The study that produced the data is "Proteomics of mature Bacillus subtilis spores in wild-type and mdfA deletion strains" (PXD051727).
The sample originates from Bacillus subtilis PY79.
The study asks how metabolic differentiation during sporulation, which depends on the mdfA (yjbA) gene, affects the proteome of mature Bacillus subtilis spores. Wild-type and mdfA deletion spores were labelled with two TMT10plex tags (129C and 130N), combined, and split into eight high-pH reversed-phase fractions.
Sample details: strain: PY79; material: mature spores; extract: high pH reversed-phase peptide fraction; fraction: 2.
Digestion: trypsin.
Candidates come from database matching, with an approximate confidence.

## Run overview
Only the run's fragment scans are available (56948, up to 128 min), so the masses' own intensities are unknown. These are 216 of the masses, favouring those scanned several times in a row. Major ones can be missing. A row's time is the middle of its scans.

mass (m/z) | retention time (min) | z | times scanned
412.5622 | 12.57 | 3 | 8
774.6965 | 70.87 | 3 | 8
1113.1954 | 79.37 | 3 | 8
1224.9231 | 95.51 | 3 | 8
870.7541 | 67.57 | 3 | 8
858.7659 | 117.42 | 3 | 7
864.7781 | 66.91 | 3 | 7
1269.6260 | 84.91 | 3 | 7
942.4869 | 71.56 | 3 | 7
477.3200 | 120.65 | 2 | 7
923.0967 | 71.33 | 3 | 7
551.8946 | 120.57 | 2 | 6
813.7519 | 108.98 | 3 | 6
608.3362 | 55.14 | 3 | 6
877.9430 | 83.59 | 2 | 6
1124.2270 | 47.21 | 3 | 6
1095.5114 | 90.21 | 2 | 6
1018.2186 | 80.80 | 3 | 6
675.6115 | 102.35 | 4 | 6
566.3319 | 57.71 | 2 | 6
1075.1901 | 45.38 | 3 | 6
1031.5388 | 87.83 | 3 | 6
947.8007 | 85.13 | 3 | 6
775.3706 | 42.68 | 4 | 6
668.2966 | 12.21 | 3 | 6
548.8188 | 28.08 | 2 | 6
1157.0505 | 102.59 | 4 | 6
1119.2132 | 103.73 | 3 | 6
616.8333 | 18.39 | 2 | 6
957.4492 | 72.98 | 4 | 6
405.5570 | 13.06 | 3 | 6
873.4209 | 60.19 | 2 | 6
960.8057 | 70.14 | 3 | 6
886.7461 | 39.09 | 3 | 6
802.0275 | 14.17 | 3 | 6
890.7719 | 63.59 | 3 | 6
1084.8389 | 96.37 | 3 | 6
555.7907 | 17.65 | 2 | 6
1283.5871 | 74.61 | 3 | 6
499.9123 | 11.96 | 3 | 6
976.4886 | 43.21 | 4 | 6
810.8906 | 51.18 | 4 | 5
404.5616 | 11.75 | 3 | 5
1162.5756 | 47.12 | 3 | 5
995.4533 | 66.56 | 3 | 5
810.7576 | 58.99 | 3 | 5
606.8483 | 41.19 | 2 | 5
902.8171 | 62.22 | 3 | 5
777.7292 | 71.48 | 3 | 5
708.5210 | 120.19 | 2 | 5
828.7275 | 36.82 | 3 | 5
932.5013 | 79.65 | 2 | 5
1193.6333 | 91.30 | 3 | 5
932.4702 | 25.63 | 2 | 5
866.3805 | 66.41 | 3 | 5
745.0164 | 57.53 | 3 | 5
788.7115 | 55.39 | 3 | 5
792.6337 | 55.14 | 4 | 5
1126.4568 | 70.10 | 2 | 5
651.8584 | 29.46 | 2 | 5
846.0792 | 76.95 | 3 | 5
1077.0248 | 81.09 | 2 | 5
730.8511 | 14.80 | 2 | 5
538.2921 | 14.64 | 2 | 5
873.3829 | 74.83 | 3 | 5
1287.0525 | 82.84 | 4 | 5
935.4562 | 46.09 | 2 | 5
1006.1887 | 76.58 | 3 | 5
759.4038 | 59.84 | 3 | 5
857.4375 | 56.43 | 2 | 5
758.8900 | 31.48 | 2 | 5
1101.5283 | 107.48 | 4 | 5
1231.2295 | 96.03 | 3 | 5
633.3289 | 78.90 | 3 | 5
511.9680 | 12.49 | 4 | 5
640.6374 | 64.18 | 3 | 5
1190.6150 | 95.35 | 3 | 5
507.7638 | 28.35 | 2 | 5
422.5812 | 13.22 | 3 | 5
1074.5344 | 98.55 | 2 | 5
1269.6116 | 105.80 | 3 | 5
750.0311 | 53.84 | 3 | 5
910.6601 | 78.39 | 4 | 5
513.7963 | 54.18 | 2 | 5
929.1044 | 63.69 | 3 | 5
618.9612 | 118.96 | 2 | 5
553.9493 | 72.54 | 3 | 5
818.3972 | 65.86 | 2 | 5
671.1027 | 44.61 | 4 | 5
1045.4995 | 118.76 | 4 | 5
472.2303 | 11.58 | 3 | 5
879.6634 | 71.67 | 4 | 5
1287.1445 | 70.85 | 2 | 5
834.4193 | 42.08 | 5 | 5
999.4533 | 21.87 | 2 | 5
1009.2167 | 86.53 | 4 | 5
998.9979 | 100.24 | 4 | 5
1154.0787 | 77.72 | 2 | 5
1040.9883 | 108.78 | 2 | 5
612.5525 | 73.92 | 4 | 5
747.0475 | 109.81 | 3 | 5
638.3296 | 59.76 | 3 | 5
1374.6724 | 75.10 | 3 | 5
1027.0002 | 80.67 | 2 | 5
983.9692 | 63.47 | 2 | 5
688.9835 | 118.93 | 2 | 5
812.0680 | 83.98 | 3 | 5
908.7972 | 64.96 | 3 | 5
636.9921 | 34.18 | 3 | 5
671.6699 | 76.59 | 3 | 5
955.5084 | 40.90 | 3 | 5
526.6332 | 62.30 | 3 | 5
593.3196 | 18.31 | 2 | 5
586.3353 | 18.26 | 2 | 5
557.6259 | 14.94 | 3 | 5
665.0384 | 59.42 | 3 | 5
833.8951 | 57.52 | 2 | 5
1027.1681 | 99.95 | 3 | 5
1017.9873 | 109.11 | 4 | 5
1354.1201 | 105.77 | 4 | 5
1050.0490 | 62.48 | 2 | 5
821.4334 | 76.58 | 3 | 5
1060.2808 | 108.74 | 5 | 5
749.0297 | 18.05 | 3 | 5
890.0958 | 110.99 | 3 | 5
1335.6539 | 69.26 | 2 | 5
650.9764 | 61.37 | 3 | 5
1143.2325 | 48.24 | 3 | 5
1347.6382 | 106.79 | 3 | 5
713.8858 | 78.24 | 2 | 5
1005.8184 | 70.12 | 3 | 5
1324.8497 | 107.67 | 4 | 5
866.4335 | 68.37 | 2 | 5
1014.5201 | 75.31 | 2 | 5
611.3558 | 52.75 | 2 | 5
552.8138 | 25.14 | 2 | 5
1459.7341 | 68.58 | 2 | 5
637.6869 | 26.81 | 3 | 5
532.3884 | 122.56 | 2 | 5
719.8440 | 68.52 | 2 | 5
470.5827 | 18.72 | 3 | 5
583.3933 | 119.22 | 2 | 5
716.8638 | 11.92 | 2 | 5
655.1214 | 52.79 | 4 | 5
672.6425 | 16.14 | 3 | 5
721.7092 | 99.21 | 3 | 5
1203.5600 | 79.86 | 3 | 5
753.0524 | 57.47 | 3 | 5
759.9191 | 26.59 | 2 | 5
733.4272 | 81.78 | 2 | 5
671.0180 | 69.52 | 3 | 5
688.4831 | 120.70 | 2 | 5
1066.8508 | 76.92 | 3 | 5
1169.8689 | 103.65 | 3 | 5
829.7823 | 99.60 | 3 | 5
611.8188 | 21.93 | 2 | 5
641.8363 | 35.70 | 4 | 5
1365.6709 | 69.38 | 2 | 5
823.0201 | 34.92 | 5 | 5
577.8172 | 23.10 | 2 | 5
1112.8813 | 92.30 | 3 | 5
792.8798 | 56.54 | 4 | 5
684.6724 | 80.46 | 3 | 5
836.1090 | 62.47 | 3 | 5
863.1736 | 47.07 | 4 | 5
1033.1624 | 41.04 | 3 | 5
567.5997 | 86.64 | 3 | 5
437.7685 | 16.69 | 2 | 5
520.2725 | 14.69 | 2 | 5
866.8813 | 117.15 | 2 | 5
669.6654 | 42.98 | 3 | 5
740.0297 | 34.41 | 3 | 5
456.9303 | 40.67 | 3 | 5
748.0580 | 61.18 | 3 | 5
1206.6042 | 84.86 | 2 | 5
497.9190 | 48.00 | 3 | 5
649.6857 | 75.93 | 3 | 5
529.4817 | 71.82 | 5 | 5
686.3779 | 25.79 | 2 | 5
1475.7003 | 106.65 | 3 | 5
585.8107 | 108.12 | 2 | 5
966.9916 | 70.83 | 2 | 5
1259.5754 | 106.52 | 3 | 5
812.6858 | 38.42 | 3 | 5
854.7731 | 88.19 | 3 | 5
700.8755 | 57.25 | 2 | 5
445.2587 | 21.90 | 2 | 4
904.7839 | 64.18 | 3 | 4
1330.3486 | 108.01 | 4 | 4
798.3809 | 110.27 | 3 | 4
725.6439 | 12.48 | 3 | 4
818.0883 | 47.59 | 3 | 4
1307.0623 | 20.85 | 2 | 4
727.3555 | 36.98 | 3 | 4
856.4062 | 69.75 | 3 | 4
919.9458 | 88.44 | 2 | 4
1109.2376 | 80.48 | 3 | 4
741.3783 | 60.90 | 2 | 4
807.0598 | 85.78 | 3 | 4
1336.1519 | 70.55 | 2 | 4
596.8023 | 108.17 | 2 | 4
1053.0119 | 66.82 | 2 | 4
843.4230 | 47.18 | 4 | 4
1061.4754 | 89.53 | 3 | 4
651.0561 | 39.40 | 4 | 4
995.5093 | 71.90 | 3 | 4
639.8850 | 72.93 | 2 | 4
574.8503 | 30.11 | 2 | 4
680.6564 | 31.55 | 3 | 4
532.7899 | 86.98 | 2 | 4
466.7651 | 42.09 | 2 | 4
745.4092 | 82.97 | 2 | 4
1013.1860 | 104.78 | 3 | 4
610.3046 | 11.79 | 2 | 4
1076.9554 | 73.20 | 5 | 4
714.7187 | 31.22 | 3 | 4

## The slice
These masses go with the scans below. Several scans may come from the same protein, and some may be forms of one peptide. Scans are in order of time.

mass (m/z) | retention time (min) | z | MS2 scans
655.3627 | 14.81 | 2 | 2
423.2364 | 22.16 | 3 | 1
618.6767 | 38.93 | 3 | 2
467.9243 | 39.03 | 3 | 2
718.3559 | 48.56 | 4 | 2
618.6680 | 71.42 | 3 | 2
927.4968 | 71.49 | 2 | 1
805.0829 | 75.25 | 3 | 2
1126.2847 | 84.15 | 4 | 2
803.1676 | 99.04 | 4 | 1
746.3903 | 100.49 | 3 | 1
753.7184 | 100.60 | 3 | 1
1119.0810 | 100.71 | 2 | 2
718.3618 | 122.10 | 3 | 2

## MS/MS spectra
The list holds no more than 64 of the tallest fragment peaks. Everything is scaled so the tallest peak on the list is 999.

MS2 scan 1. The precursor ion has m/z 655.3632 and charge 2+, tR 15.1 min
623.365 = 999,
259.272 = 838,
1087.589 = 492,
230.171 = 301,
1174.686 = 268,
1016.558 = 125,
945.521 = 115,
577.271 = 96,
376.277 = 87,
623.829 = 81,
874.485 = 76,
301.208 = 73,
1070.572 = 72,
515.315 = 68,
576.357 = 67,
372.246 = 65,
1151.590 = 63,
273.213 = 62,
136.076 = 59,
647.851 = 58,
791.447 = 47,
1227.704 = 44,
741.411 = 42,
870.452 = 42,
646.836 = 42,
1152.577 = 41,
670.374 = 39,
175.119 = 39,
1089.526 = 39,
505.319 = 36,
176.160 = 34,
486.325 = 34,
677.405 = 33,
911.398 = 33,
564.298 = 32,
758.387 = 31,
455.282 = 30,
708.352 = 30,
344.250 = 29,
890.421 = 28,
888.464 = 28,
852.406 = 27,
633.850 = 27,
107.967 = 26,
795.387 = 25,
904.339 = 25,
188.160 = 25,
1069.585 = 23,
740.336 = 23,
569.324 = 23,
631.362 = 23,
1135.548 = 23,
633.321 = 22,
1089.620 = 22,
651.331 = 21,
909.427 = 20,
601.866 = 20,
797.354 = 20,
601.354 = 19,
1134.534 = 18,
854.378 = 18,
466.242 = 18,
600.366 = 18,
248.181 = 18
Interpreted peaks:
m/z 376.28: y1 +K(tmt)
m/z 505.32: y2 +E
m/z 576.36: y3 +A
m/z 677.41: y4 +T
m/z 791.45: y5 +N
m/z 301.21: b1 +(tmt)-A
m/z 372.25: b2 +A
m/z 633.32: b4 +M(ox)N
m/z 874.49: y6-CH4SO
m/z 945.52: y7-CH4SO
m/z 455.28: b3-CH4SO
m/z 569.32: b4-CH4SO
m/z 670.37: b5-CH4SO
m/z 741.41: b6-CH4SO
m/z 870.45: b7-CH4SO
m/z 273.21: a1
m/z 344.25: a2
m/z 623.37: parent-CH4SO 2+
m/z 230.17: whole tag
Best hit: (tmt)-AAM(ox)NTAEK(tmt)
Reliability: 0.90
Could also be: none
From: Probable murein peptide carboxypeptidase (ykfA, O34851)

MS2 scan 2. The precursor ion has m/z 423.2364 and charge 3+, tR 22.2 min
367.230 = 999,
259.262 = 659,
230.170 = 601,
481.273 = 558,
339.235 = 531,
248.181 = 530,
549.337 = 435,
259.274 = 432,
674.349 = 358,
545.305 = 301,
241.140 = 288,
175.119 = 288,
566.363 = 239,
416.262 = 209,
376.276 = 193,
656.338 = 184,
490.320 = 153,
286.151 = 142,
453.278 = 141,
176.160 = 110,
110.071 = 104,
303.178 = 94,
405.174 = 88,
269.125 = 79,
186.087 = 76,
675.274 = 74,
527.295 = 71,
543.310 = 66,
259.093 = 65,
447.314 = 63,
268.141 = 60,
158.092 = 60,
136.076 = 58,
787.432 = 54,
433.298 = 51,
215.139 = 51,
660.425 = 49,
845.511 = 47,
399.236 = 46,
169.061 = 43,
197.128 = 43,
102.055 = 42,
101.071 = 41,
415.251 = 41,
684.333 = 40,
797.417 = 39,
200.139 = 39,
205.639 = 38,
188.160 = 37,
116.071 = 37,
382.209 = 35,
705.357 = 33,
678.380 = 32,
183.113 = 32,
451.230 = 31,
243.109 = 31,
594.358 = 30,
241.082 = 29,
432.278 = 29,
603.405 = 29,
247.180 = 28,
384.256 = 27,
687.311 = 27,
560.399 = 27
Interpreted peaks:
m/z 175.12: y1 +R
m/z 303.18: y2 +Q
m/z 416.26: y3 +L
m/z 545.31: y4 +E
m/z 674.35: y5 +E
m/z 787.43: y6 +I
m/z 367.23: b1 +(tmt)-H
m/z 481.27: b2 +N
m/z 241.14: b2 2+
m/z 594.36: b3 +I
m/z 158.09: y1-NH3
m/z 286.15: y2-NH3
m/z 399.24: y3-NH3
m/z 527.30: y4-H2O
m/z 656.34: y5-H2O
m/z 339.24: a1
m/z 453.28: a2
m/z 566.36: a3
m/z 241.08: internal EE-H2O
m/z 259.09: internal EE
m/z 101.07: imm. Q
m/z 102.06: imm. E
m/z 110.07: imm. H
m/z 230.17: whole tag
Best hit: (tmt)-HNIEELQR
Reliability: 0.99
Could also be: none
From: Probable butyrate kinase (buk, P54532)

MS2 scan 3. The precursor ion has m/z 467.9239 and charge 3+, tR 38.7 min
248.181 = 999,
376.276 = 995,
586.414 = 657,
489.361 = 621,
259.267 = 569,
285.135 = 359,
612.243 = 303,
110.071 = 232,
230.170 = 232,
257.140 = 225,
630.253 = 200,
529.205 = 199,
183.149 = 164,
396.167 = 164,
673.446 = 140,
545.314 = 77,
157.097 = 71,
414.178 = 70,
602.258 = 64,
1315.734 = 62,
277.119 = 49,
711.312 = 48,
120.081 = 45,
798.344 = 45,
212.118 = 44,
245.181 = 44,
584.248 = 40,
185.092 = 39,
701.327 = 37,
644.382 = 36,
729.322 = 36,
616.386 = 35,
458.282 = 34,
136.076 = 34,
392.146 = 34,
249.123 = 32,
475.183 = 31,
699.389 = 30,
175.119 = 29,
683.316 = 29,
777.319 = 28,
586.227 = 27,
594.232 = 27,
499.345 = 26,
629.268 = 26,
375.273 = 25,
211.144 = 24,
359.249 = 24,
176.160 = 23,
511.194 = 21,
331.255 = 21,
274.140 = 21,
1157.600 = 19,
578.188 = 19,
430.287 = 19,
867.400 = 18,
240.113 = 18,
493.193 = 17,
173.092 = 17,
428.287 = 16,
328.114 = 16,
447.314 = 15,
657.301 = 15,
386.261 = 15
Interpreted peaks:
m/z 376.28: y1 +K(tmt)
m/z 489.36: y2 +I
m/z 245.18: y2 2+
m/z 586.41: y3 +P
m/z 673.45: y4 +S
m/z 285.14: b2 +HF
m/z 414.18: b3 +E
m/z 529.21: b4 +D
m/z 630.25: b5 +T
m/z 729.32: b6 +V
m/z 359.25: y1-NH3
m/z 396.17: b3-H2O
m/z 511.19: b4-H2O
m/z 612.24: b5-H2O
m/z 711.31: b6-H2O
m/z 798.34: b7-H2O
m/z 257.14: a2
m/z 602.26: a5
m/z 701.33: a6
m/z 157.10: internal SP-CO
m/z 183.15: internal PI-CO
m/z 185.09: internal SP
m/z 211.14: internal PI
m/z 249.12: internal FE-CO
m/z 277.12: internal FE
m/z 392.15: internal FED
m/z 493.19: internal FEDT
m/z 110.07: imm. H
m/z 120.08: imm. F
m/z 230.17: whole tag
Best hit: HFEDTVSPIK(tmt)
Reliability: 0.99
Could also be: none
From: Uncharacterized protein YurQ (yurQ, O32158)

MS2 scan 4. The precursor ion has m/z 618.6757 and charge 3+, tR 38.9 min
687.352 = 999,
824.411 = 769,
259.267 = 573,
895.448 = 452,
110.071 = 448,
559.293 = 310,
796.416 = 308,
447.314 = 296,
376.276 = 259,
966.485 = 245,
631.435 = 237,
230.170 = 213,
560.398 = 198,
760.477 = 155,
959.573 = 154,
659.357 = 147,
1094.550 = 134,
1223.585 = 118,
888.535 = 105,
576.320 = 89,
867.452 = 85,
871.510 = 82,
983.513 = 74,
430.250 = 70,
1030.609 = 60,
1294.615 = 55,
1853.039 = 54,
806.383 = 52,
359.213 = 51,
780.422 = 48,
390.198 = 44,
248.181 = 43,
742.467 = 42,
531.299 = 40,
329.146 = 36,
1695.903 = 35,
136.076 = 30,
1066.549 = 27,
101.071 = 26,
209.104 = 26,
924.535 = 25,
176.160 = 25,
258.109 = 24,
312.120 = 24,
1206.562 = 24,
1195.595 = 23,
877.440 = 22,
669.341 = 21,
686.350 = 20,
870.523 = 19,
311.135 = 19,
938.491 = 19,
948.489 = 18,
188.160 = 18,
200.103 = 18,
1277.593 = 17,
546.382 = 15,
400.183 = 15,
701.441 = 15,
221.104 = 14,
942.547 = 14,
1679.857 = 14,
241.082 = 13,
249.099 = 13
Interpreted peaks:
m/z 376.28: y1 +K(tmt)
m/z 447.31: y2 +A
m/z 560.40: y3 +L
m/z 631.44: y4 +A
m/z 760.48: y5 +E
m/z 888.54: y6 +Q
m/z 959.57: y7 +A
m/z 1030.61: y8 +A
m/z 359.21: b1 +(tmt)-E
m/z 430.25: b2 +A
m/z 559.29: b3 +E
m/z 687.35: b4 +Q
m/z 824.41: b5 +H
m/z 895.45: b6 +A
m/z 966.49: b7 +A
m/z 1094.55: b8 +Q
m/z 1223.59: b9 +E
m/z 1294.62: b10 +A
m/z 742.47: y5-H2O
m/z 870.52: y6-H2O
m/z 871.51: y6-NH3
m/z 942.55: y7-NH3
m/z 669.34: b4-H2O
m/z 877.44: b6-H2O
m/z 1206.56: b9-NH3
m/z 1277.59: b10-NH3
m/z 531.30: a3
m/z 659.36: a4
m/z 796.42: a5
m/z 867.45: a6
m/z 938.49: a7
m/z 1066.55: a8
m/z 1195.60: a9
m/z 200.10: internal AQ
m/z 209.10: internal HA
m/z 258.11: internal EQ
m/z 311.14: internal AEQ-H2O
m/z 329.15: internal AEQ
m/z 400.18: internal AAQE
m/z 101.07: imm. Q
m/z 110.07: imm. H
m/z 230.17: whole tag
Best hit: (tmt)-EAEQHAAQEALAK(tmt)
Reliability: 0.99
Could also be: none
From: Ribonuclease 3 (rnc, P51833)

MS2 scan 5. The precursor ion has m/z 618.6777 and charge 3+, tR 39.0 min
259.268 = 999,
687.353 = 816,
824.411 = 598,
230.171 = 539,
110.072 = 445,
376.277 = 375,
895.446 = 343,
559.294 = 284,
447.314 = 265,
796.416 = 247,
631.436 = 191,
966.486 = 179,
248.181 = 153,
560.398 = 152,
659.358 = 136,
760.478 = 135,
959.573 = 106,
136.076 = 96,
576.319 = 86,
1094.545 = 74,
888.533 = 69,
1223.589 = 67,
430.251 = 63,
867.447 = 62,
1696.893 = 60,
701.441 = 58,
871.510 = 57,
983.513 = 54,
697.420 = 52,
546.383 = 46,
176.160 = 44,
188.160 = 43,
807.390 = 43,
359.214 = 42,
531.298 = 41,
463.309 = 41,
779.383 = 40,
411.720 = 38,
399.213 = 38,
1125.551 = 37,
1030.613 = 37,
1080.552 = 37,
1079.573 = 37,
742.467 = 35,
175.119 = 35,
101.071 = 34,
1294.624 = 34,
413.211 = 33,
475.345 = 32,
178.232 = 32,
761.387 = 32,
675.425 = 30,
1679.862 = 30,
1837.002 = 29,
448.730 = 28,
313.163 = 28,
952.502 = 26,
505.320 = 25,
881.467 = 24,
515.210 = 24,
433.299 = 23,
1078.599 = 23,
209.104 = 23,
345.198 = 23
Same precursor as scan 4 and at about the same time. Shared peaks include that scan's y1, y2, y3, y4, y5, y6, y7 and y8.
Interpreted peaks:
m/z 376.28: y1 +K(tmt)
m/z 447.31: y2 +A
m/z 560.40: y3 +L
m/z 631.44: y4 +A
m/z 760.48: y5 +E
m/z 888.53: y6 +Q
m/z 959.57: y7 +A
m/z 1030.61: y8 +A
m/z 359.21: b1 +(tmt)-E
m/z 430.25: b2 +A
m/z 559.29: b3 +E
m/z 687.35: b4 +Q
m/z 824.41: b5 +H
m/z 895.45: b6 +A
m/z 966.49: b7 +A
m/z 1094.55: b8 +Q
m/z 1223.59: b9 +E
m/z 1294.62: b10 +A
m/z 742.47: y5-H2O
m/z 871.51: y6-NH3
m/z 807.39: b5-NH3
m/z 531.30: a3
m/z 659.36: a4
m/z 796.42: a5
m/z 209.10: internal HA
m/z 101.07: imm. Q
m/z 110.07: imm. H
m/z 230.17: whole tag
Best hit: (tmt)-EAEQHAAQEALAK(tmt)
Reliability: 0.99
Could also be: none
From: Ribonuclease 3 (rnc, P51833)

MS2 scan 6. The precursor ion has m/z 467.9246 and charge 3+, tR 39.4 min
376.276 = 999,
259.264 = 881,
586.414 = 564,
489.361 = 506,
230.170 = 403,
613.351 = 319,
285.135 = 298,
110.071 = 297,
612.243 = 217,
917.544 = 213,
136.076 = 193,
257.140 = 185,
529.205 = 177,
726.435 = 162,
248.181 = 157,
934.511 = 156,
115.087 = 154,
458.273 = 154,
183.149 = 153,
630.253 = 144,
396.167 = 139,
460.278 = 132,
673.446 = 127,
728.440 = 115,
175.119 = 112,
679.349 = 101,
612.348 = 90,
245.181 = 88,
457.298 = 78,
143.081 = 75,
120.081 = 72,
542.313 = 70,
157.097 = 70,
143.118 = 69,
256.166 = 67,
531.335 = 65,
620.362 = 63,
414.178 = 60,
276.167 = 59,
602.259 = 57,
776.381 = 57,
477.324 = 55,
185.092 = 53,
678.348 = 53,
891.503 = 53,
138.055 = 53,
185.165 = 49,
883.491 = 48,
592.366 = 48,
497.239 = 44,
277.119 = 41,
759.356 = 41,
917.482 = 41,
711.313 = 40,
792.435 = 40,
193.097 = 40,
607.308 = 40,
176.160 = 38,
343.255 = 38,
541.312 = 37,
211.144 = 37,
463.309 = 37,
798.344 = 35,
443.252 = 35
Same precursor as scan 3. Shared peaks include that scan's b3, b4, b5, y1, y2, y2 2+, y3 and y4.
Interpreted peaks:
m/z 376.28: y1 +K(tmt)
m/z 489.36: y2 +I
m/z 245.18: y2 2+
m/z 586.41: y3 +P
m/z 673.45: y4 +S
m/z 285.14: b2 +HF
m/z 414.18: b3 +E
m/z 529.21: b4 +D
m/z 630.25: b5 +T
m/z 396.17: b3-H2O
m/z 612.24: b5-H2O
m/z 711.31: b6-H2O
m/z 798.34: b7-H2O
m/z 257.14: a2
m/z 602.26: a5
m/z 157.10: internal SP-CO
m/z 183.15: internal PI-CO
m/z 185.09: internal SP
m/z 211.14: internal PI
m/z 277.12: internal FE
m/z 110.07: imm. H
m/z 120.08: imm. F
m/z 230.17: whole tag
Best hit: HFEDTVSPIK(tmt)
Reliability: 0.99
Could also be: none
From: Uncharacterized protein YurQ (yurQ, O32158)

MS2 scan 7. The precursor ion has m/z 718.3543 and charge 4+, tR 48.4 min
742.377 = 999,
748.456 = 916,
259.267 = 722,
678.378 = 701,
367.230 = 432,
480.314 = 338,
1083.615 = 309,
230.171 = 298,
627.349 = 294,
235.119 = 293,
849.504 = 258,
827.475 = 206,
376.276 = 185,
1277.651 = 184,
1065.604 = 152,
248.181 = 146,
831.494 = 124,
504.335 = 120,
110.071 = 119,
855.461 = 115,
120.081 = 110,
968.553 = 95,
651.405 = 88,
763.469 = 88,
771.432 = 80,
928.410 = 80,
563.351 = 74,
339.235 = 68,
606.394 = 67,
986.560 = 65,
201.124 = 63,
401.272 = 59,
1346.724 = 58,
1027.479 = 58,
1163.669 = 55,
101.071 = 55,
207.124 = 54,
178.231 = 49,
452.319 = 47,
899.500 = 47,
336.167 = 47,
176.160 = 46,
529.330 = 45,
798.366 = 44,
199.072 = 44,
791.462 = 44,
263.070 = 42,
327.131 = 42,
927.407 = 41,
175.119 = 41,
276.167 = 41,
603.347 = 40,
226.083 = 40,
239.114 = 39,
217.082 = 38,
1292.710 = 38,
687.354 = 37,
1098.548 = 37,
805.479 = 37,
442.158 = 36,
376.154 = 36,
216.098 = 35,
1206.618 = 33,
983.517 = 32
Interpreted peaks:
m/z 376.28: y1 +K(tmt)
m/z 504.34: y2 +Q
m/z 651.41: y3 +F
m/z 748.46: y4 +P
m/z 849.50: y5 +T
m/z 986.56: y6 +H
m/z 1083.62: y7 +P
m/z 367.23: b1 +(tmt)-H
m/z 480.31: b2 +I
m/z 627.35: b3 +M(ox)
m/z 742.38: b4 +D
m/z 855.46: b5 +I
m/z 983.52: b6 +Q
m/z 1098.55: b7 +D
m/z 831.49: y5-H2O
m/z 968.55: y6-H2O
m/z 1065.60: y7-H2O
m/z 563.35: b3-CH4SO
m/z 678.38: b4-CH4SO
m/z 791.46: b5-CH4SO
m/z 339.24: a1
m/z 452.32: a2
m/z 199.07: internal DT-H2O
m/z 207.12: internal PH-CO
m/z 216.10: internal NT
m/z 217.08: internal DT
m/z 235.12: internal PH
m/z 239.11: internal HT
m/z 263.07: internal M(ox)D
m/z 336.17: internal PHT
m/z 376.15: internal IM(ox)D
m/z 101.07: imm. Q
m/z 110.07: imm. H
m/z 120.08: imm. F
m/z 230.17: whole tag
Best hit: (tmt)-HIM(ox)DIQDTDENTEPHTPFQK(tmt)
Reliability: 0.99
Could also be: none
From: Protein translocase subunit SecDF (secDF, O32047)

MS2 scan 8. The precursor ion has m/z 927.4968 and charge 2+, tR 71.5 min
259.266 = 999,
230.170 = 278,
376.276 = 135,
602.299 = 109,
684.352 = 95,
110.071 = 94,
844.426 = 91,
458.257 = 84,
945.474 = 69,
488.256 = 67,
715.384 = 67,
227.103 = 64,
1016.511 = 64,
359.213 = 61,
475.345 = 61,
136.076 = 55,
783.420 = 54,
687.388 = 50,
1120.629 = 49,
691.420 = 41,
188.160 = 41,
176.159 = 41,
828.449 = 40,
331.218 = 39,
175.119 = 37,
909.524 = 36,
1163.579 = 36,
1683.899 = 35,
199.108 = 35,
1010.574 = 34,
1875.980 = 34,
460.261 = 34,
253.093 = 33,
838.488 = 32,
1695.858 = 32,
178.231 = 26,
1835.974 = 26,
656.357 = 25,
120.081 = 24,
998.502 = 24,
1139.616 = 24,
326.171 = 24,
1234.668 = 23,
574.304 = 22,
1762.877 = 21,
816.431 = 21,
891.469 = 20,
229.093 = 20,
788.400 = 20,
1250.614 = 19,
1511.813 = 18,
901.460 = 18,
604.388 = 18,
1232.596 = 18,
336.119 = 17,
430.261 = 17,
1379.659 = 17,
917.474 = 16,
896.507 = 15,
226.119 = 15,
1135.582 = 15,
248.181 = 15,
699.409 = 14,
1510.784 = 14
Interpreted peaks:
m/z 376.28: y1 +K(tmt)
m/z 475.35: y2 +V
m/z 604.39: y3 +E
m/z 691.42: y4 +S
m/z 838.49: y5 +F
m/z 909.52: y6 +A
m/z 1010.57: y7 +T
m/z 1139.62: y8 +E
m/z 359.21: b1 +(tmt)-E
m/z 488.26: b2 +E
m/z 602.30: b3 +N
m/z 715.38: b4 +L
m/z 844.43: b5 +E
m/z 945.47: b6 +T
m/z 1016.51: b7 +A
m/z 1163.58: b8 +F
m/z 1250.61: b9 +S
m/z 1379.66: b10 +E
m/z 998.50: b7-H2O
m/z 1232.60: b9-H2O
m/z 331.22: a1
m/z 460.26: a2
m/z 574.30: a3
m/z 687.39: a4
m/z 816.43: a5
m/z 917.47: a6
m/z 1135.58: a8
m/z 120.08: imm. F
m/z 230.17: whole tag
Best hit: (tmt)-EENLETAFSEVK(tmt)
Reliability: 0.99
Could also be: none
From: 1-phosphofructokinase (fruK, O31714)

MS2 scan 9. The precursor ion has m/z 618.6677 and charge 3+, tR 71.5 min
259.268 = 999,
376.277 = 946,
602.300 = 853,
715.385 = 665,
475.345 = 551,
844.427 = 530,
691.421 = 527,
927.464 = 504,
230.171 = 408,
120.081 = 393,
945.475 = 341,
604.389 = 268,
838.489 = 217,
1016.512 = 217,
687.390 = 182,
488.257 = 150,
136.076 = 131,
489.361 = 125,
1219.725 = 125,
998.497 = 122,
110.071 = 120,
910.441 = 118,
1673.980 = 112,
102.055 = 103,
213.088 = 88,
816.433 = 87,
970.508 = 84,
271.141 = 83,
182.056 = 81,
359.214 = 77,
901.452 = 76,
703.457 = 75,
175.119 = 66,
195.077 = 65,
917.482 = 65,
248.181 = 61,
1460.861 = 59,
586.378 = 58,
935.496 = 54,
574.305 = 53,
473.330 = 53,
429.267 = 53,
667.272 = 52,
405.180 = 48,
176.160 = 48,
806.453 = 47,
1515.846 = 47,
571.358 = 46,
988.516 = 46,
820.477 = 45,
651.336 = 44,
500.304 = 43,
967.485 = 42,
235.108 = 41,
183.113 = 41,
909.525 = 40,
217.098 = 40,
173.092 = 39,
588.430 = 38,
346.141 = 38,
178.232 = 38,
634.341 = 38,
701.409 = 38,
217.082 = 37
Same neutral mass as scan 8, at another charge and at about the same time. The peaks in common include that scan's b6, b7, y1, y2, y3, y4, y5 and y6.
Interpreted peaks:
m/z 376.28: y1 +K(tmt)
m/z 475.35: y2 +V
m/z 604.39: y3 +E
m/z 691.42: y4 +S
m/z 838.49: y5 +F
m/z 909.53: y6 +A
m/z 359.21: b1 +(tmt)-E
m/z 488.26: b2 +E
m/z 602.30: b3 +N
m/z 715.39: b4 +L
m/z 844.43: b5 +E
m/z 945.48: b6 +T
m/z 1016.51: b7 +A
m/z 586.38: y3-H2O
m/z 820.48: y5-H2O
m/z 927.46: b6-H2O
m/z 998.50: b7-H2O
m/z 574.31: a3
m/z 687.39: a4
m/z 816.43: a5
m/z 917.48: a6
m/z 988.52: a7
m/z 173.09: internal TA
m/z 217.08: internal SE
m/z 217.10: internal FS-H2O
m/z 235.11: internal FS
m/z 102.06: imm. E
m/z 120.08: imm. F
m/z 230.17: whole tag
Best hit: (tmt)-EENLETAFSEVK(tmt)
Reliability: 0.99
Could also be: none
From: 1-phosphofructokinase (fruK, O31714)

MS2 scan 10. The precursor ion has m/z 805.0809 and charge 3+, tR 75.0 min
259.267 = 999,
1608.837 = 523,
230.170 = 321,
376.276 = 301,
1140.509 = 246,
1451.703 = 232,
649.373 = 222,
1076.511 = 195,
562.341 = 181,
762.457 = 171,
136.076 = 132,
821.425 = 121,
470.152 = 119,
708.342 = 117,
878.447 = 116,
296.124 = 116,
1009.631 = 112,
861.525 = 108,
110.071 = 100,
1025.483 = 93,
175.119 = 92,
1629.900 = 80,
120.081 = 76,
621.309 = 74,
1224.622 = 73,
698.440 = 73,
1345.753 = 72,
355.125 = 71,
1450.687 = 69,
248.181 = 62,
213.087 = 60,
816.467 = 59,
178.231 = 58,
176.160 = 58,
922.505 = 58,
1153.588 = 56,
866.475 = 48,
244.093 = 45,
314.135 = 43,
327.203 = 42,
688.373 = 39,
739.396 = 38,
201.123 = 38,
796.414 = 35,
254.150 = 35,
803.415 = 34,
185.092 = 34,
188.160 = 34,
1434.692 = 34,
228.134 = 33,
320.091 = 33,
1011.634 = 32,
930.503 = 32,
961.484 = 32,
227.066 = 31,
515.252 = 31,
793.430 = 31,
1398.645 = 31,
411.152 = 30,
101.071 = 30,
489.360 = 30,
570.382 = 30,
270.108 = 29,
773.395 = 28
Interpreted peaks:
m/z 376.28: y1 +K(tmt)
m/z 562.34: y3 +GE
m/z 649.37: y4 +S
m/z 762.46: y5 +L
m/z 861.53: y6 +V
m/z 961.48: y16 2+
m/z 621.31: b3 +(tmt)-DFE
m/z 708.34: b4 +S
m/z 821.43: b5 +L
m/z 878.45: b6 +G
m/z 1025.48: b7 +M(ox)
m/z 1140.51: b8 +D
m/z 803.42: b5-H2O
m/z 1076.51: b8-CH4SO
m/z 793.43: a5
m/z 296.12: internal PDT-H2O
m/z 314.14: internal PDT
m/z 320.09: internal GM(ox)D
m/z 120.08: imm. F
m/z 230.17: whole tag
Best hit: (tmt)-DFESLGM(ox)DPDTVVLSGEK(tmt)
Reliability: 0.99
Could also be: none
From: Protein translocase subunit SecDF (secDF, O32047)

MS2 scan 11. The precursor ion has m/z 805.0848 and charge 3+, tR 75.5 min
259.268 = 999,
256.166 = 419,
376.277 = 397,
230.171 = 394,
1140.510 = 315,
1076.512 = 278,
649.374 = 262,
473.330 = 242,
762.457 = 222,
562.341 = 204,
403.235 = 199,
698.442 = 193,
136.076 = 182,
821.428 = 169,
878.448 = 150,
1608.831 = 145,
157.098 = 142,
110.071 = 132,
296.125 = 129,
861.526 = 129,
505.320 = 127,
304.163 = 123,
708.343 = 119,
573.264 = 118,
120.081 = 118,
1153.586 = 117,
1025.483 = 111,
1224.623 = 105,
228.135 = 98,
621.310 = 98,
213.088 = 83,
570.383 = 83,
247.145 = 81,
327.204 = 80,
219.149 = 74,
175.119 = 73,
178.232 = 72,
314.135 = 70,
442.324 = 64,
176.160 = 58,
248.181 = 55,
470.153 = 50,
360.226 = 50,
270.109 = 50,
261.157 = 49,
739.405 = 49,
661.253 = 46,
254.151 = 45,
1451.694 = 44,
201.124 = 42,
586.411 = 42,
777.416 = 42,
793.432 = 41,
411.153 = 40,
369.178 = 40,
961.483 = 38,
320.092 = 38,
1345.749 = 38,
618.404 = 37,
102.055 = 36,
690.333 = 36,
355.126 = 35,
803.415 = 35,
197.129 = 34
The same precursor as scan 10. Shared peaks include scan 10's b7, b8, y1, y3, y4, y5, y6 and y16 2+.
Interpreted peaks:
m/z 376.28: y1 +K(tmt)
m/z 505.32: y2 +E
m/z 562.34: y3 +G
m/z 649.37: y4 +S
m/z 762.46: y5 +L
m/z 861.53: y6 +V
m/z 961.48: y16 2+
m/z 621.31: b3 +(tmt)-DFE
m/z 708.34: b4 +S
m/z 821.43: b5 +L
m/z 878.45: b6 +G
m/z 1025.48: b7 +M(ox)
m/z 1140.51: b8 +D
m/z 690.33: b4-H2O
m/z 803.42: b5-H2O
m/z 1076.51: b8-CH4SO
m/z 793.43: a5
m/z 296.13: internal PDT-H2O
m/z 314.14: internal PDT
m/z 320.09: internal GM(ox)D
m/z 102.06: imm. E
m/z 120.08: imm. F
m/z 230.17: whole tag
Best hit: (tmt)-DFESLGM(ox)DPDTVVLSGEK(tmt)
Reliability: 0.90
Could also be: none
From: Protein translocase subunit SecDF (secDF, O32047)

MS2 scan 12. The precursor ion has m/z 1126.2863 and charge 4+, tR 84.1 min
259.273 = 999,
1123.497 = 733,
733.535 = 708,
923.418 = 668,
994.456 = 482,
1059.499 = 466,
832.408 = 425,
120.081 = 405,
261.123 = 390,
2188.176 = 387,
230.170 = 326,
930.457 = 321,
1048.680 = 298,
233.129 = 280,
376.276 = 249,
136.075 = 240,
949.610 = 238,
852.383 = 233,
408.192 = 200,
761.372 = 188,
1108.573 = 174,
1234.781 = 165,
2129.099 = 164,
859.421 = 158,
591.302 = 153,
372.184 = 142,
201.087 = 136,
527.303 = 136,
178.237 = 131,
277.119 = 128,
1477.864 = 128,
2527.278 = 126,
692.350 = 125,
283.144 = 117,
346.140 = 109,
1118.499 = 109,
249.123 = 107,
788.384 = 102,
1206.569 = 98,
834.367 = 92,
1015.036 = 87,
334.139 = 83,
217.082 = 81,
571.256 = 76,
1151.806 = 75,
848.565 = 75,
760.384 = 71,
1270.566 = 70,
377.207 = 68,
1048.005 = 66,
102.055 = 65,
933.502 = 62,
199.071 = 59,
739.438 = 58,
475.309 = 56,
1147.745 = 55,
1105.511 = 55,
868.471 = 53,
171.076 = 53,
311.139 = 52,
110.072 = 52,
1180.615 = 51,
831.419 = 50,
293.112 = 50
Interpreted peaks:
m/z 376.28: y1 +K(tmt)
m/z 733.54: y2 +K(tmt)
m/z 848.57: y3 +D
m/z 949.61: y4 +T
m/z 475.31: y4 2+
m/z 1048.68: y5 +V
m/z 1147.75: y6 +V
m/z 1234.78: y7 +S
m/z 1477.86: y9 +NE
m/z 739.44: y9 2+
m/z 868.47: y11 2+ +EE
m/z 2129.10: y14 +TYE
m/z 1108.57: y15 2+ +S
m/z 377.21: b1 +(tmt)-M(ox)
m/z 591.30: b3 +VD
m/z 692.35: b4 +T
m/z 852.38: b5 +C(cam)
m/z 923.42: b6 +A
m/z 994.46: b7 +A
m/z 1123.50: b8 +E
m/z 1270.57: b9 +F
m/z 527.30: b3-CH4SO
m/z 788.38: b5-CH4SO
m/z 834.37: b5-H2O
m/z 859.42: b6-CH4SO
m/z 930.46: b7-CH4SO
m/z 1059.50: b8-CH4SO
m/z 1206.57: b9-CH4SO
m/z 199.07: internal DT-H2O
m/z 201.09: internal AE
m/z 217.08: internal DT
m/z 233.13: internal PY-CO
m/z 249.12: internal EF-CO
m/z 261.12: internal PY
m/z 277.12: internal EF
m/z 283.14: internal YF-CO
m/z 293.11: internal YE
m/z 311.14: internal YF
m/z 408.19: internal PYF
m/z 571.26: internal PYFY
m/z 102.06: imm. E
m/z 120.08: imm. F
m/z 136.08: imm. Y
m/z 230.17: whole tag
Best hit: (tmt)-M(ox)VDTC(cam)AAEFESETPYFYSTYEEENESVVTDK(tmt)K(tmt)
Reliability: 0.99
Could also be: none
From: Carbamoyl phosphate synthase pyrimidine-specific large chain (pyrAB, P25994)

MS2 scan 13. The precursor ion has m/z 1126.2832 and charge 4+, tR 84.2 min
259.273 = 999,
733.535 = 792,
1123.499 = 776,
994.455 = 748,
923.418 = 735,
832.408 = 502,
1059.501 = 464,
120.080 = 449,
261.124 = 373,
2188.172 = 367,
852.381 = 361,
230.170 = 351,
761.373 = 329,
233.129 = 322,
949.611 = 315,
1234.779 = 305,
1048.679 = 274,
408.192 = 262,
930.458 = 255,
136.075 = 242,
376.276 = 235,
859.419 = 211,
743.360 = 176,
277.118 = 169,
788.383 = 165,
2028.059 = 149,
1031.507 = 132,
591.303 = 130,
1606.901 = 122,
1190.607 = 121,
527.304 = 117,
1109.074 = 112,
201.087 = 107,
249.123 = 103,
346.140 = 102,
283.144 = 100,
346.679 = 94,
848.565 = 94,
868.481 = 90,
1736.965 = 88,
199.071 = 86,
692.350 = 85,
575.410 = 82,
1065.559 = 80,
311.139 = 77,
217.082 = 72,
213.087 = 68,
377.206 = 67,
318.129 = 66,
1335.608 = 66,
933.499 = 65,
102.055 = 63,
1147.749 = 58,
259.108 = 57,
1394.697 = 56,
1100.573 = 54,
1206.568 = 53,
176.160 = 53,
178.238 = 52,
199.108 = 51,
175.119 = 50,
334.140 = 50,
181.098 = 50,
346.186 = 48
Same precursor as scan 12 and at about the same time. Recurring here: scan 12's y1, y2, y3, y4, y5, y6, y7 and y11 2+.
Interpreted peaks:
m/z 376.28: y1 +K(tmt)
m/z 733.54: y2 +K(tmt)
m/z 848.57: y3 +D
m/z 949.61: y4 +T
m/z 1048.68: y5 +V
m/z 1147.75: y6 +V
m/z 1234.78: y7 +S
m/z 1606.90: y10 +ENE
m/z 868.48: y11 2+ +E
m/z 2028.06: y13 +YE
m/z 377.21: b1 +(tmt)-M(ox)
m/z 591.30: b3 +VD
m/z 692.35: b4 +T
m/z 852.38: b5 +C(cam)
m/z 923.42: b6 +A
m/z 994.46: b7 +A
m/z 1123.50: b8 +E
m/z 527.30: b3-CH4SO
m/z 788.38: b5-CH4SO
m/z 859.42: b6-CH4SO
m/z 930.46: b7-CH4SO
m/z 1059.50: b8-CH4SO
m/z 1206.57: b9-CH4SO
m/z 1335.61: b10-CH4SO
m/z 181.10: internal TP-H2O
m/z 199.07: internal DT-H2O
m/z 199.11: internal TP
m/z 201.09: internal AE
m/z 217.08: internal DT
m/z 233.13: internal PY-CO
m/z 249.12: internal EF-CO
m/z 259.11: internal EF-H2O
m/z 261.12: internal PY
m/z 277.12: internal EF
m/z 283.14: internal YF-CO
m/z 311.14: internal YF
m/z 318.13: internal SET
m/z 408.19: internal PYF
m/z 102.06: imm. E
m/z 120.08: imm. F
m/z 136.08: imm. Y
m/z 230.17: whole tag
Best hit: (tmt)-M(ox)VDTC(cam)AAEFESETPYFYSTYEEENESVVTDK(tmt)K(tmt)
Reliability: 0.99
Could also be: none
From: Carbamoyl phosphate synthase pyrimidine-specific large chain (pyrAB, P25994)

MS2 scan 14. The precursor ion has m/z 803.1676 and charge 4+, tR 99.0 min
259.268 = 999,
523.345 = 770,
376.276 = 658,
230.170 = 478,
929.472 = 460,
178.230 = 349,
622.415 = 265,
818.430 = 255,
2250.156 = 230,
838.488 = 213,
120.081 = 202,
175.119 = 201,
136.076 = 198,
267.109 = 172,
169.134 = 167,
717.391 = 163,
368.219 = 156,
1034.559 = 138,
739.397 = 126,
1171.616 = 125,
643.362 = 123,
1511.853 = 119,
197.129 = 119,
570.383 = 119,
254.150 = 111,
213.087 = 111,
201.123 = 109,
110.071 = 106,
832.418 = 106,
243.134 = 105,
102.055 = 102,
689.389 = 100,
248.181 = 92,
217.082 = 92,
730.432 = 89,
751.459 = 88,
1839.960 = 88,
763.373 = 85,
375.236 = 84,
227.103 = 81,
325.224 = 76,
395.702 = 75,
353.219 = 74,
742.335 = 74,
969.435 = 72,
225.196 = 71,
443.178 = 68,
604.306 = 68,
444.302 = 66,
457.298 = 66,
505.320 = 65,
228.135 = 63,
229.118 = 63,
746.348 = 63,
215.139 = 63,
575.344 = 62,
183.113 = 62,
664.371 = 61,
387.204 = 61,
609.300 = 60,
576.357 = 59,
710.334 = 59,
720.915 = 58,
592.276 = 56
Interpreted peaks:
m/z 376.28: y1 +K(tmt)
m/z 505.32: y2 +E
m/z 576.36: y3 +A
m/z 1034.56: y7
m/z 1171.62: y8 +H
m/z 1839.96: y14
m/z 444.30: b2 +(tmt)-TL
m/z 575.34: b3 +M
m/z 689.39: b4 +N
m/z 818.43: b5 +E
m/z 102.06: imm. E
m/z 110.07: imm. H
m/z 230.17: whole tag
Best hit: (tmt)-TLMNELNEPVPESEIIHSLEEAEK(tmt)
Reliability: 0.90
Could also be: none
From: Carbamoyl phosphate synthase pyrimidine-specific large chain (pyrAB, P25994)

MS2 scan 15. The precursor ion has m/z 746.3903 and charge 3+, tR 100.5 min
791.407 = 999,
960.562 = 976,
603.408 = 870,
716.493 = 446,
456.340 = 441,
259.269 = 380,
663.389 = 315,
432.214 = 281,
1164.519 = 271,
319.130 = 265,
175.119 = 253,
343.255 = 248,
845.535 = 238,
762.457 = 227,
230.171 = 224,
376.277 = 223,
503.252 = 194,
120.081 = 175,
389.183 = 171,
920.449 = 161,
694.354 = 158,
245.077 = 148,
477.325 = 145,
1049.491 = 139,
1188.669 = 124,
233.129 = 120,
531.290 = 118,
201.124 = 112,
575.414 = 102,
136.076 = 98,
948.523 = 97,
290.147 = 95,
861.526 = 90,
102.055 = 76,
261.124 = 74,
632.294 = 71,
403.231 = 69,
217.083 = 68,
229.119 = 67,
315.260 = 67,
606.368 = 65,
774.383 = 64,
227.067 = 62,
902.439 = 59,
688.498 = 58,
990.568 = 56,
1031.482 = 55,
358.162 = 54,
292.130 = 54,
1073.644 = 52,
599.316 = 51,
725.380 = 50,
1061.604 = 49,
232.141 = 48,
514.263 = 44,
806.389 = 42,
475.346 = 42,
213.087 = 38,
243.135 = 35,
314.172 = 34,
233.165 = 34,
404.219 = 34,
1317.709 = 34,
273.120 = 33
Interpreted peaks:
m/z 175.12: y1 +R
m/z 290.15: y2 +D
m/z 403.23: y3 +I
m/z 531.29: y4 +Q
m/z 694.35: y5 +Y
m/z 791.41: y6 +P
m/z 920.45: y7 +E
m/z 1049.49: y8 +E
m/z 1164.52: y9 +D
m/z 343.26: b1 +(tmt)-L
m/z 456.34: b2 +L
m/z 603.41: b3 +F
m/z 716.49: b4 +I
m/z 845.54: b5 +E
m/z 960.56: b6 +D
m/z 1073.64: b7 +I
m/z 1188.67: b8 +D
m/z 1317.71: b9 +E
m/z 273.12: y2-NH3
m/z 514.26: y4-NH3
m/z 774.38: y6-NH3
m/z 902.44: y7-H2O
m/z 1031.48: y8-H2O
m/z 315.26: a1
m/z 575.41: a3
m/z 688.50: a4
m/z 201.12: internal DI-CO
m/z 217.08: internal ED-CO
m/z 227.07: internal ED-H2O
m/z 229.12: internal DI
m/z 233.13: internal PY-CO
m/z 243.14: internal IE
m/z 245.08: internal ED
m/z 261.12: internal PY
m/z 292.13: internal YQ
m/z 358.16: internal IED
m/z 389.18: internal PYQ
m/z 102.06: imm. E
m/z 120.08: imm. F
m/z 136.08: imm. Y
m/z 230.17: whole tag
Best hit: (tmt)-LLFIEDIDEEPYQIDR
Reliability: 0.99
Could also be: none
From: Probable murein peptide carboxypeptidase (ykfA, O34851)

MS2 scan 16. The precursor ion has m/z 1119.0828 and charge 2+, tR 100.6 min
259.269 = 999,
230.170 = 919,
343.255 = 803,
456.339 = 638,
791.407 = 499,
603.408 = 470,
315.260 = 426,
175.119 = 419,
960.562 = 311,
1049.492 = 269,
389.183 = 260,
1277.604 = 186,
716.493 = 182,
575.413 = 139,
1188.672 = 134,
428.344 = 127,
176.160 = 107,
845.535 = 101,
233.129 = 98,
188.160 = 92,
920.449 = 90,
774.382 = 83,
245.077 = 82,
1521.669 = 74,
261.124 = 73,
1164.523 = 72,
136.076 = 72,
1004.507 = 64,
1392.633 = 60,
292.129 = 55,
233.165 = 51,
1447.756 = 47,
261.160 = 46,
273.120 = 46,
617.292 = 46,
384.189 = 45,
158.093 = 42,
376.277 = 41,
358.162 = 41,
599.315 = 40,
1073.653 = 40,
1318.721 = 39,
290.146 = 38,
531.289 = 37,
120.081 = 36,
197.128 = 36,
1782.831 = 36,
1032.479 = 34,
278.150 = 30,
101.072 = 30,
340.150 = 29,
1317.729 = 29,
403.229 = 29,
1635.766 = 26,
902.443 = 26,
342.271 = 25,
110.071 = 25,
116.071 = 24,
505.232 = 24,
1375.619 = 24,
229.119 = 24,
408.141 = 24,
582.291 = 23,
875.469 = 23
Same neutral mass as scan 15, in a different charge state and at about the same time. The peaks in common include that scan's y1, y2, y3, y4, y6, y7, y8 and y9.
Interpreted peaks:
m/z 175.12: y1 +R
m/z 290.15: y2 +D
m/z 403.23: y3 +I
m/z 531.29: y4 +Q
m/z 791.41: y6 +PY
m/z 920.45: y7 +E
m/z 1049.49: y8 +E
m/z 1164.52: y9 +D
m/z 1277.60: y10 +I
m/z 1392.63: y11 +D
m/z 1521.67: y12 +E
m/z 343.26: b1 +(tmt)-L
m/z 456.34: b2 +L
m/z 603.41: b3 +F
m/z 716.49: b4 +I
m/z 845.54: b5 +E
m/z 960.56: b6 +D
m/z 1073.65: b7 +I
m/z 1188.67: b8 +D
m/z 1317.73: b9 +E
m/z 158.09: y1-NH3
m/z 273.12: y2-NH3
m/z 774.38: y6-NH3
m/z 902.44: y7-H2O
m/z 315.26: a1
m/z 428.34: a2
m/z 575.41: a3
m/z 229.12: internal DI
m/z 233.13: internal PY-CO
m/z 233.17: internal LF-CO
m/z 245.08: internal ED
m/z 261.12: internal PY
m/z 261.16: internal LF
m/z 292.13: internal YQ
m/z 340.15: internal IED-H2O
m/z 358.16: internal IED
m/z 389.18: internal PYQ
m/z 505.23: internal FIED
m/z 617.29: internal PYQID
m/z 101.07: imm. Q
m/z 120.08: imm. F
m/z 136.08: imm. Y
m/z 230.17: whole tag
m/z 1318.72: b9 M+1
Best hit: (tmt)-LLFIEDIDEEPYQIDR
Reliability: 0.99
Could also be: none
From: Probable murein peptide carboxypeptidase (ykfA, O34851)

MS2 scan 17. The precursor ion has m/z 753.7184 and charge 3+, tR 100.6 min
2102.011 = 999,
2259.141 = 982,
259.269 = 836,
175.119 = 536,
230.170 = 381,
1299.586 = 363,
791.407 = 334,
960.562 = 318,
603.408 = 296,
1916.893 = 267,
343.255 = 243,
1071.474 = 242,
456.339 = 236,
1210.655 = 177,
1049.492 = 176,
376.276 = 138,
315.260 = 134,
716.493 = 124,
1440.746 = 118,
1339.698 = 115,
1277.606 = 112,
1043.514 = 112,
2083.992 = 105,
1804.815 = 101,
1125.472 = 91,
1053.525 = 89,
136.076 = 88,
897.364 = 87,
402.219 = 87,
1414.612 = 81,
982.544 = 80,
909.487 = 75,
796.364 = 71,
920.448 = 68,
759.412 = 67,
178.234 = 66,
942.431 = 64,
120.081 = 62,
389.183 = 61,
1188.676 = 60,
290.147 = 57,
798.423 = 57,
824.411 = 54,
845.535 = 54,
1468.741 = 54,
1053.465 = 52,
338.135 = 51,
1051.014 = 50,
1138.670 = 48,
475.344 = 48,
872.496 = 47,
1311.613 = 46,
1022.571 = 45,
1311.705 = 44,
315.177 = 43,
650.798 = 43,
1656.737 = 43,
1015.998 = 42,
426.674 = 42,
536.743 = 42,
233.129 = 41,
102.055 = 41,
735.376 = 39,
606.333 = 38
Against scan 16, this peptide measures about 21.98 Da heavier. Recurring here: that scan's b4, b5, y1, y2, y6, y7, y8 and y10. Shifted by that mass: scan 16's b6 to 982.54, b8 to 1210.66, b9 to 1339.70, y11 to 1414.61.
Interpreted peaks:
m/z 175.12: y1 +R
m/z 290.15: y2 +D
m/z 791.41: y6
m/z 920.45: y7 +E
m/z 1049.49: y8 +E
m/z 1277.61: y10 +ID
m/z 1414.61: y11 +D(na)
m/z 1656.74: y13 +IE
m/z 1916.89: y15 +LF
m/z 343.26: b1 +(tmt)-L
m/z 456.34: b2 +L
m/z 603.41: b3 +F
m/z 716.49: b4 +I
m/z 845.54: b5 +E
m/z 982.54: b6 +D(na)
m/z 1210.66: b8 +ID
m/z 1339.70: b9 +E
m/z 1468.74: b10 +E
m/z 315.26: a1
m/z 1311.71: a9
m/z 1440.75: a10
m/z 2259.14: parent
m/z 389.18: internal PYQ
m/z 102.06: imm. E
m/z 120.08: imm. F
m/z 136.08: imm. Y
m/z 230.17: whole tag
Best hit: (tmt)-LLFIEDIDEEPYQIDR plus a sodium ion in place of a proton (+21.982 Da), site not determined
Reliability: 0.90
Could also be: none
From: Probable murein peptide carboxypeptidase (ykfA, O34851)

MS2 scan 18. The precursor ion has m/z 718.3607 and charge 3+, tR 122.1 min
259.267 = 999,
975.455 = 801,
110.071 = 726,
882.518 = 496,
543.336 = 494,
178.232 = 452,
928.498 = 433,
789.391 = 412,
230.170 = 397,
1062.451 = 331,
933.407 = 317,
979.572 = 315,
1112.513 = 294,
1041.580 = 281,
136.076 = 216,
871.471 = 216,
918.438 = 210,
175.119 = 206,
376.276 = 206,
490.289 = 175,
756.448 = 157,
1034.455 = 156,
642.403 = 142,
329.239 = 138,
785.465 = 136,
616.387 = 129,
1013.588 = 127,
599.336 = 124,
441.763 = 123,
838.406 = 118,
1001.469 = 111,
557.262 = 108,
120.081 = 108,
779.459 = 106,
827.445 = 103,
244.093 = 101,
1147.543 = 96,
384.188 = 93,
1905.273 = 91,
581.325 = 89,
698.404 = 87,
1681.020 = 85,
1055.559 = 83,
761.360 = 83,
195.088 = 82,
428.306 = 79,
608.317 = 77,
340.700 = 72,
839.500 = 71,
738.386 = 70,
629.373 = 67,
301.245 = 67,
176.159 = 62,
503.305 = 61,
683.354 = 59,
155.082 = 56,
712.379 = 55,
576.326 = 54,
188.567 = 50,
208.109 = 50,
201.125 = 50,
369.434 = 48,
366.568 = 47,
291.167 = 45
Interpreted peaks:
m/z 175.12: y1 +R
m/z 789.39: y7
m/z 918.44: y8 +E
m/z 975.46: y9 +G
m/z 1112.51: y10 +H
m/z 329.24: b1 +(tmt)-V
m/z 428.31: b2 +V
m/z 543.34: b3 +D
m/z 642.40: b4 +V
m/z 756.45: b5 +N
m/z 871.47: b6 +N(deam)
m/z 928.50: b7 +G
m/z 1041.58: b8 +L
m/z 384.19: y3-NH3
m/z 301.25: a1
m/z 1013.59: a8
m/z 155.08: internal GP
m/z 195.09: internal HG
m/z 244.09: internal GEG
m/z 110.07: imm. H
m/z 120.08: imm. F
m/z 230.17: whole tag
Best hit: (tmt)-VVDVNN(deam)GLHGEGPFSPER
Reliability: 0.90
Could also be: none
From: Probable butyrate kinase (buk, P54532)

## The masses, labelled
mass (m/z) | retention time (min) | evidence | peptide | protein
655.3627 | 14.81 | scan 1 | (tmt)-AAM(ox)NTAEK(tmt) | ykfA
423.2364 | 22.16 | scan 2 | (tmt)-HNIEELQR | buk
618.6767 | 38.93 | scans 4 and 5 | (tmt)-EAEQHAAQEALAK(tmt) | rnc
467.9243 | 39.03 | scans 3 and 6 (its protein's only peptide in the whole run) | HFEDTVSPIK(tmt) | yurQ (rests on one peptide)
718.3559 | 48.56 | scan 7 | (tmt)-HIM(ox)DIQDTDENTEPHTPFQK(tmt) | secDF
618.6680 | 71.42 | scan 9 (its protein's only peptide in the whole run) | (tmt)-EENLETAFSEVK(tmt) | fruK (rests on one peptide)
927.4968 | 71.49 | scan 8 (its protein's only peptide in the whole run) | (tmt)-EENLETAFSEVK(tmt) | fruK (rests on one peptide)
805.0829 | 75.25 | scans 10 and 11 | (tmt)-DFESLGM(ox)DPDTVVLSGEK(tmt) | secDF
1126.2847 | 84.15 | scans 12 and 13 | (tmt)-M(ox)VDTC(cam)AAEFESETPYFYSTYEEENESVVTDK(tmt)K(tmt) | pyrAB
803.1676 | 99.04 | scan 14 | (tmt)-TLMNELNEPVPESEIIHSLEEAEK(tmt) | pyrAB
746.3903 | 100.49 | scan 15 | (tmt)-LLFIEDIDEEPYQIDR | ykfA
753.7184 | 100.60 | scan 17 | (tmt)-LLFIEDIDEEPYQIDR with a sodium ion in place of a proton (+21.982 Da) (unlocalised) | ykfA
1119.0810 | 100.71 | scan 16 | (tmt)-LLFIEDIDEEPYQIDR | ykfA
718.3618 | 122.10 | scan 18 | (tmt)-VVDVNN(deam)GLHGEGPFSPER | buk

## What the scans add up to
- Scans 1, 15, 16 and 17: 2 peptides of Probable murein peptide carboxypeptidase (ykfA, O34851). These scans cover residues 210-225 and 297-304 of its 319 residues.
- Scans 2 and 18: 2 peptides of Probable butyrate kinase (buk, P54532). These scans cover residues 38-45 and 203-220 of its 363 residues.
- Scans 7, 10 and 11: 2 peptides of Protein translocase subunit SecDF (secDF, O32047). These scans cover residues 427-446 and 504-521 of its 737 residues.
- Scans 12, 13 and 14: 2 peptides of Carbamoyl phosphate synthase pyrimidine-specific large chain (pyrAB, P25994). These scans cover residues 134-157 and 521-552 of its 1071 residues.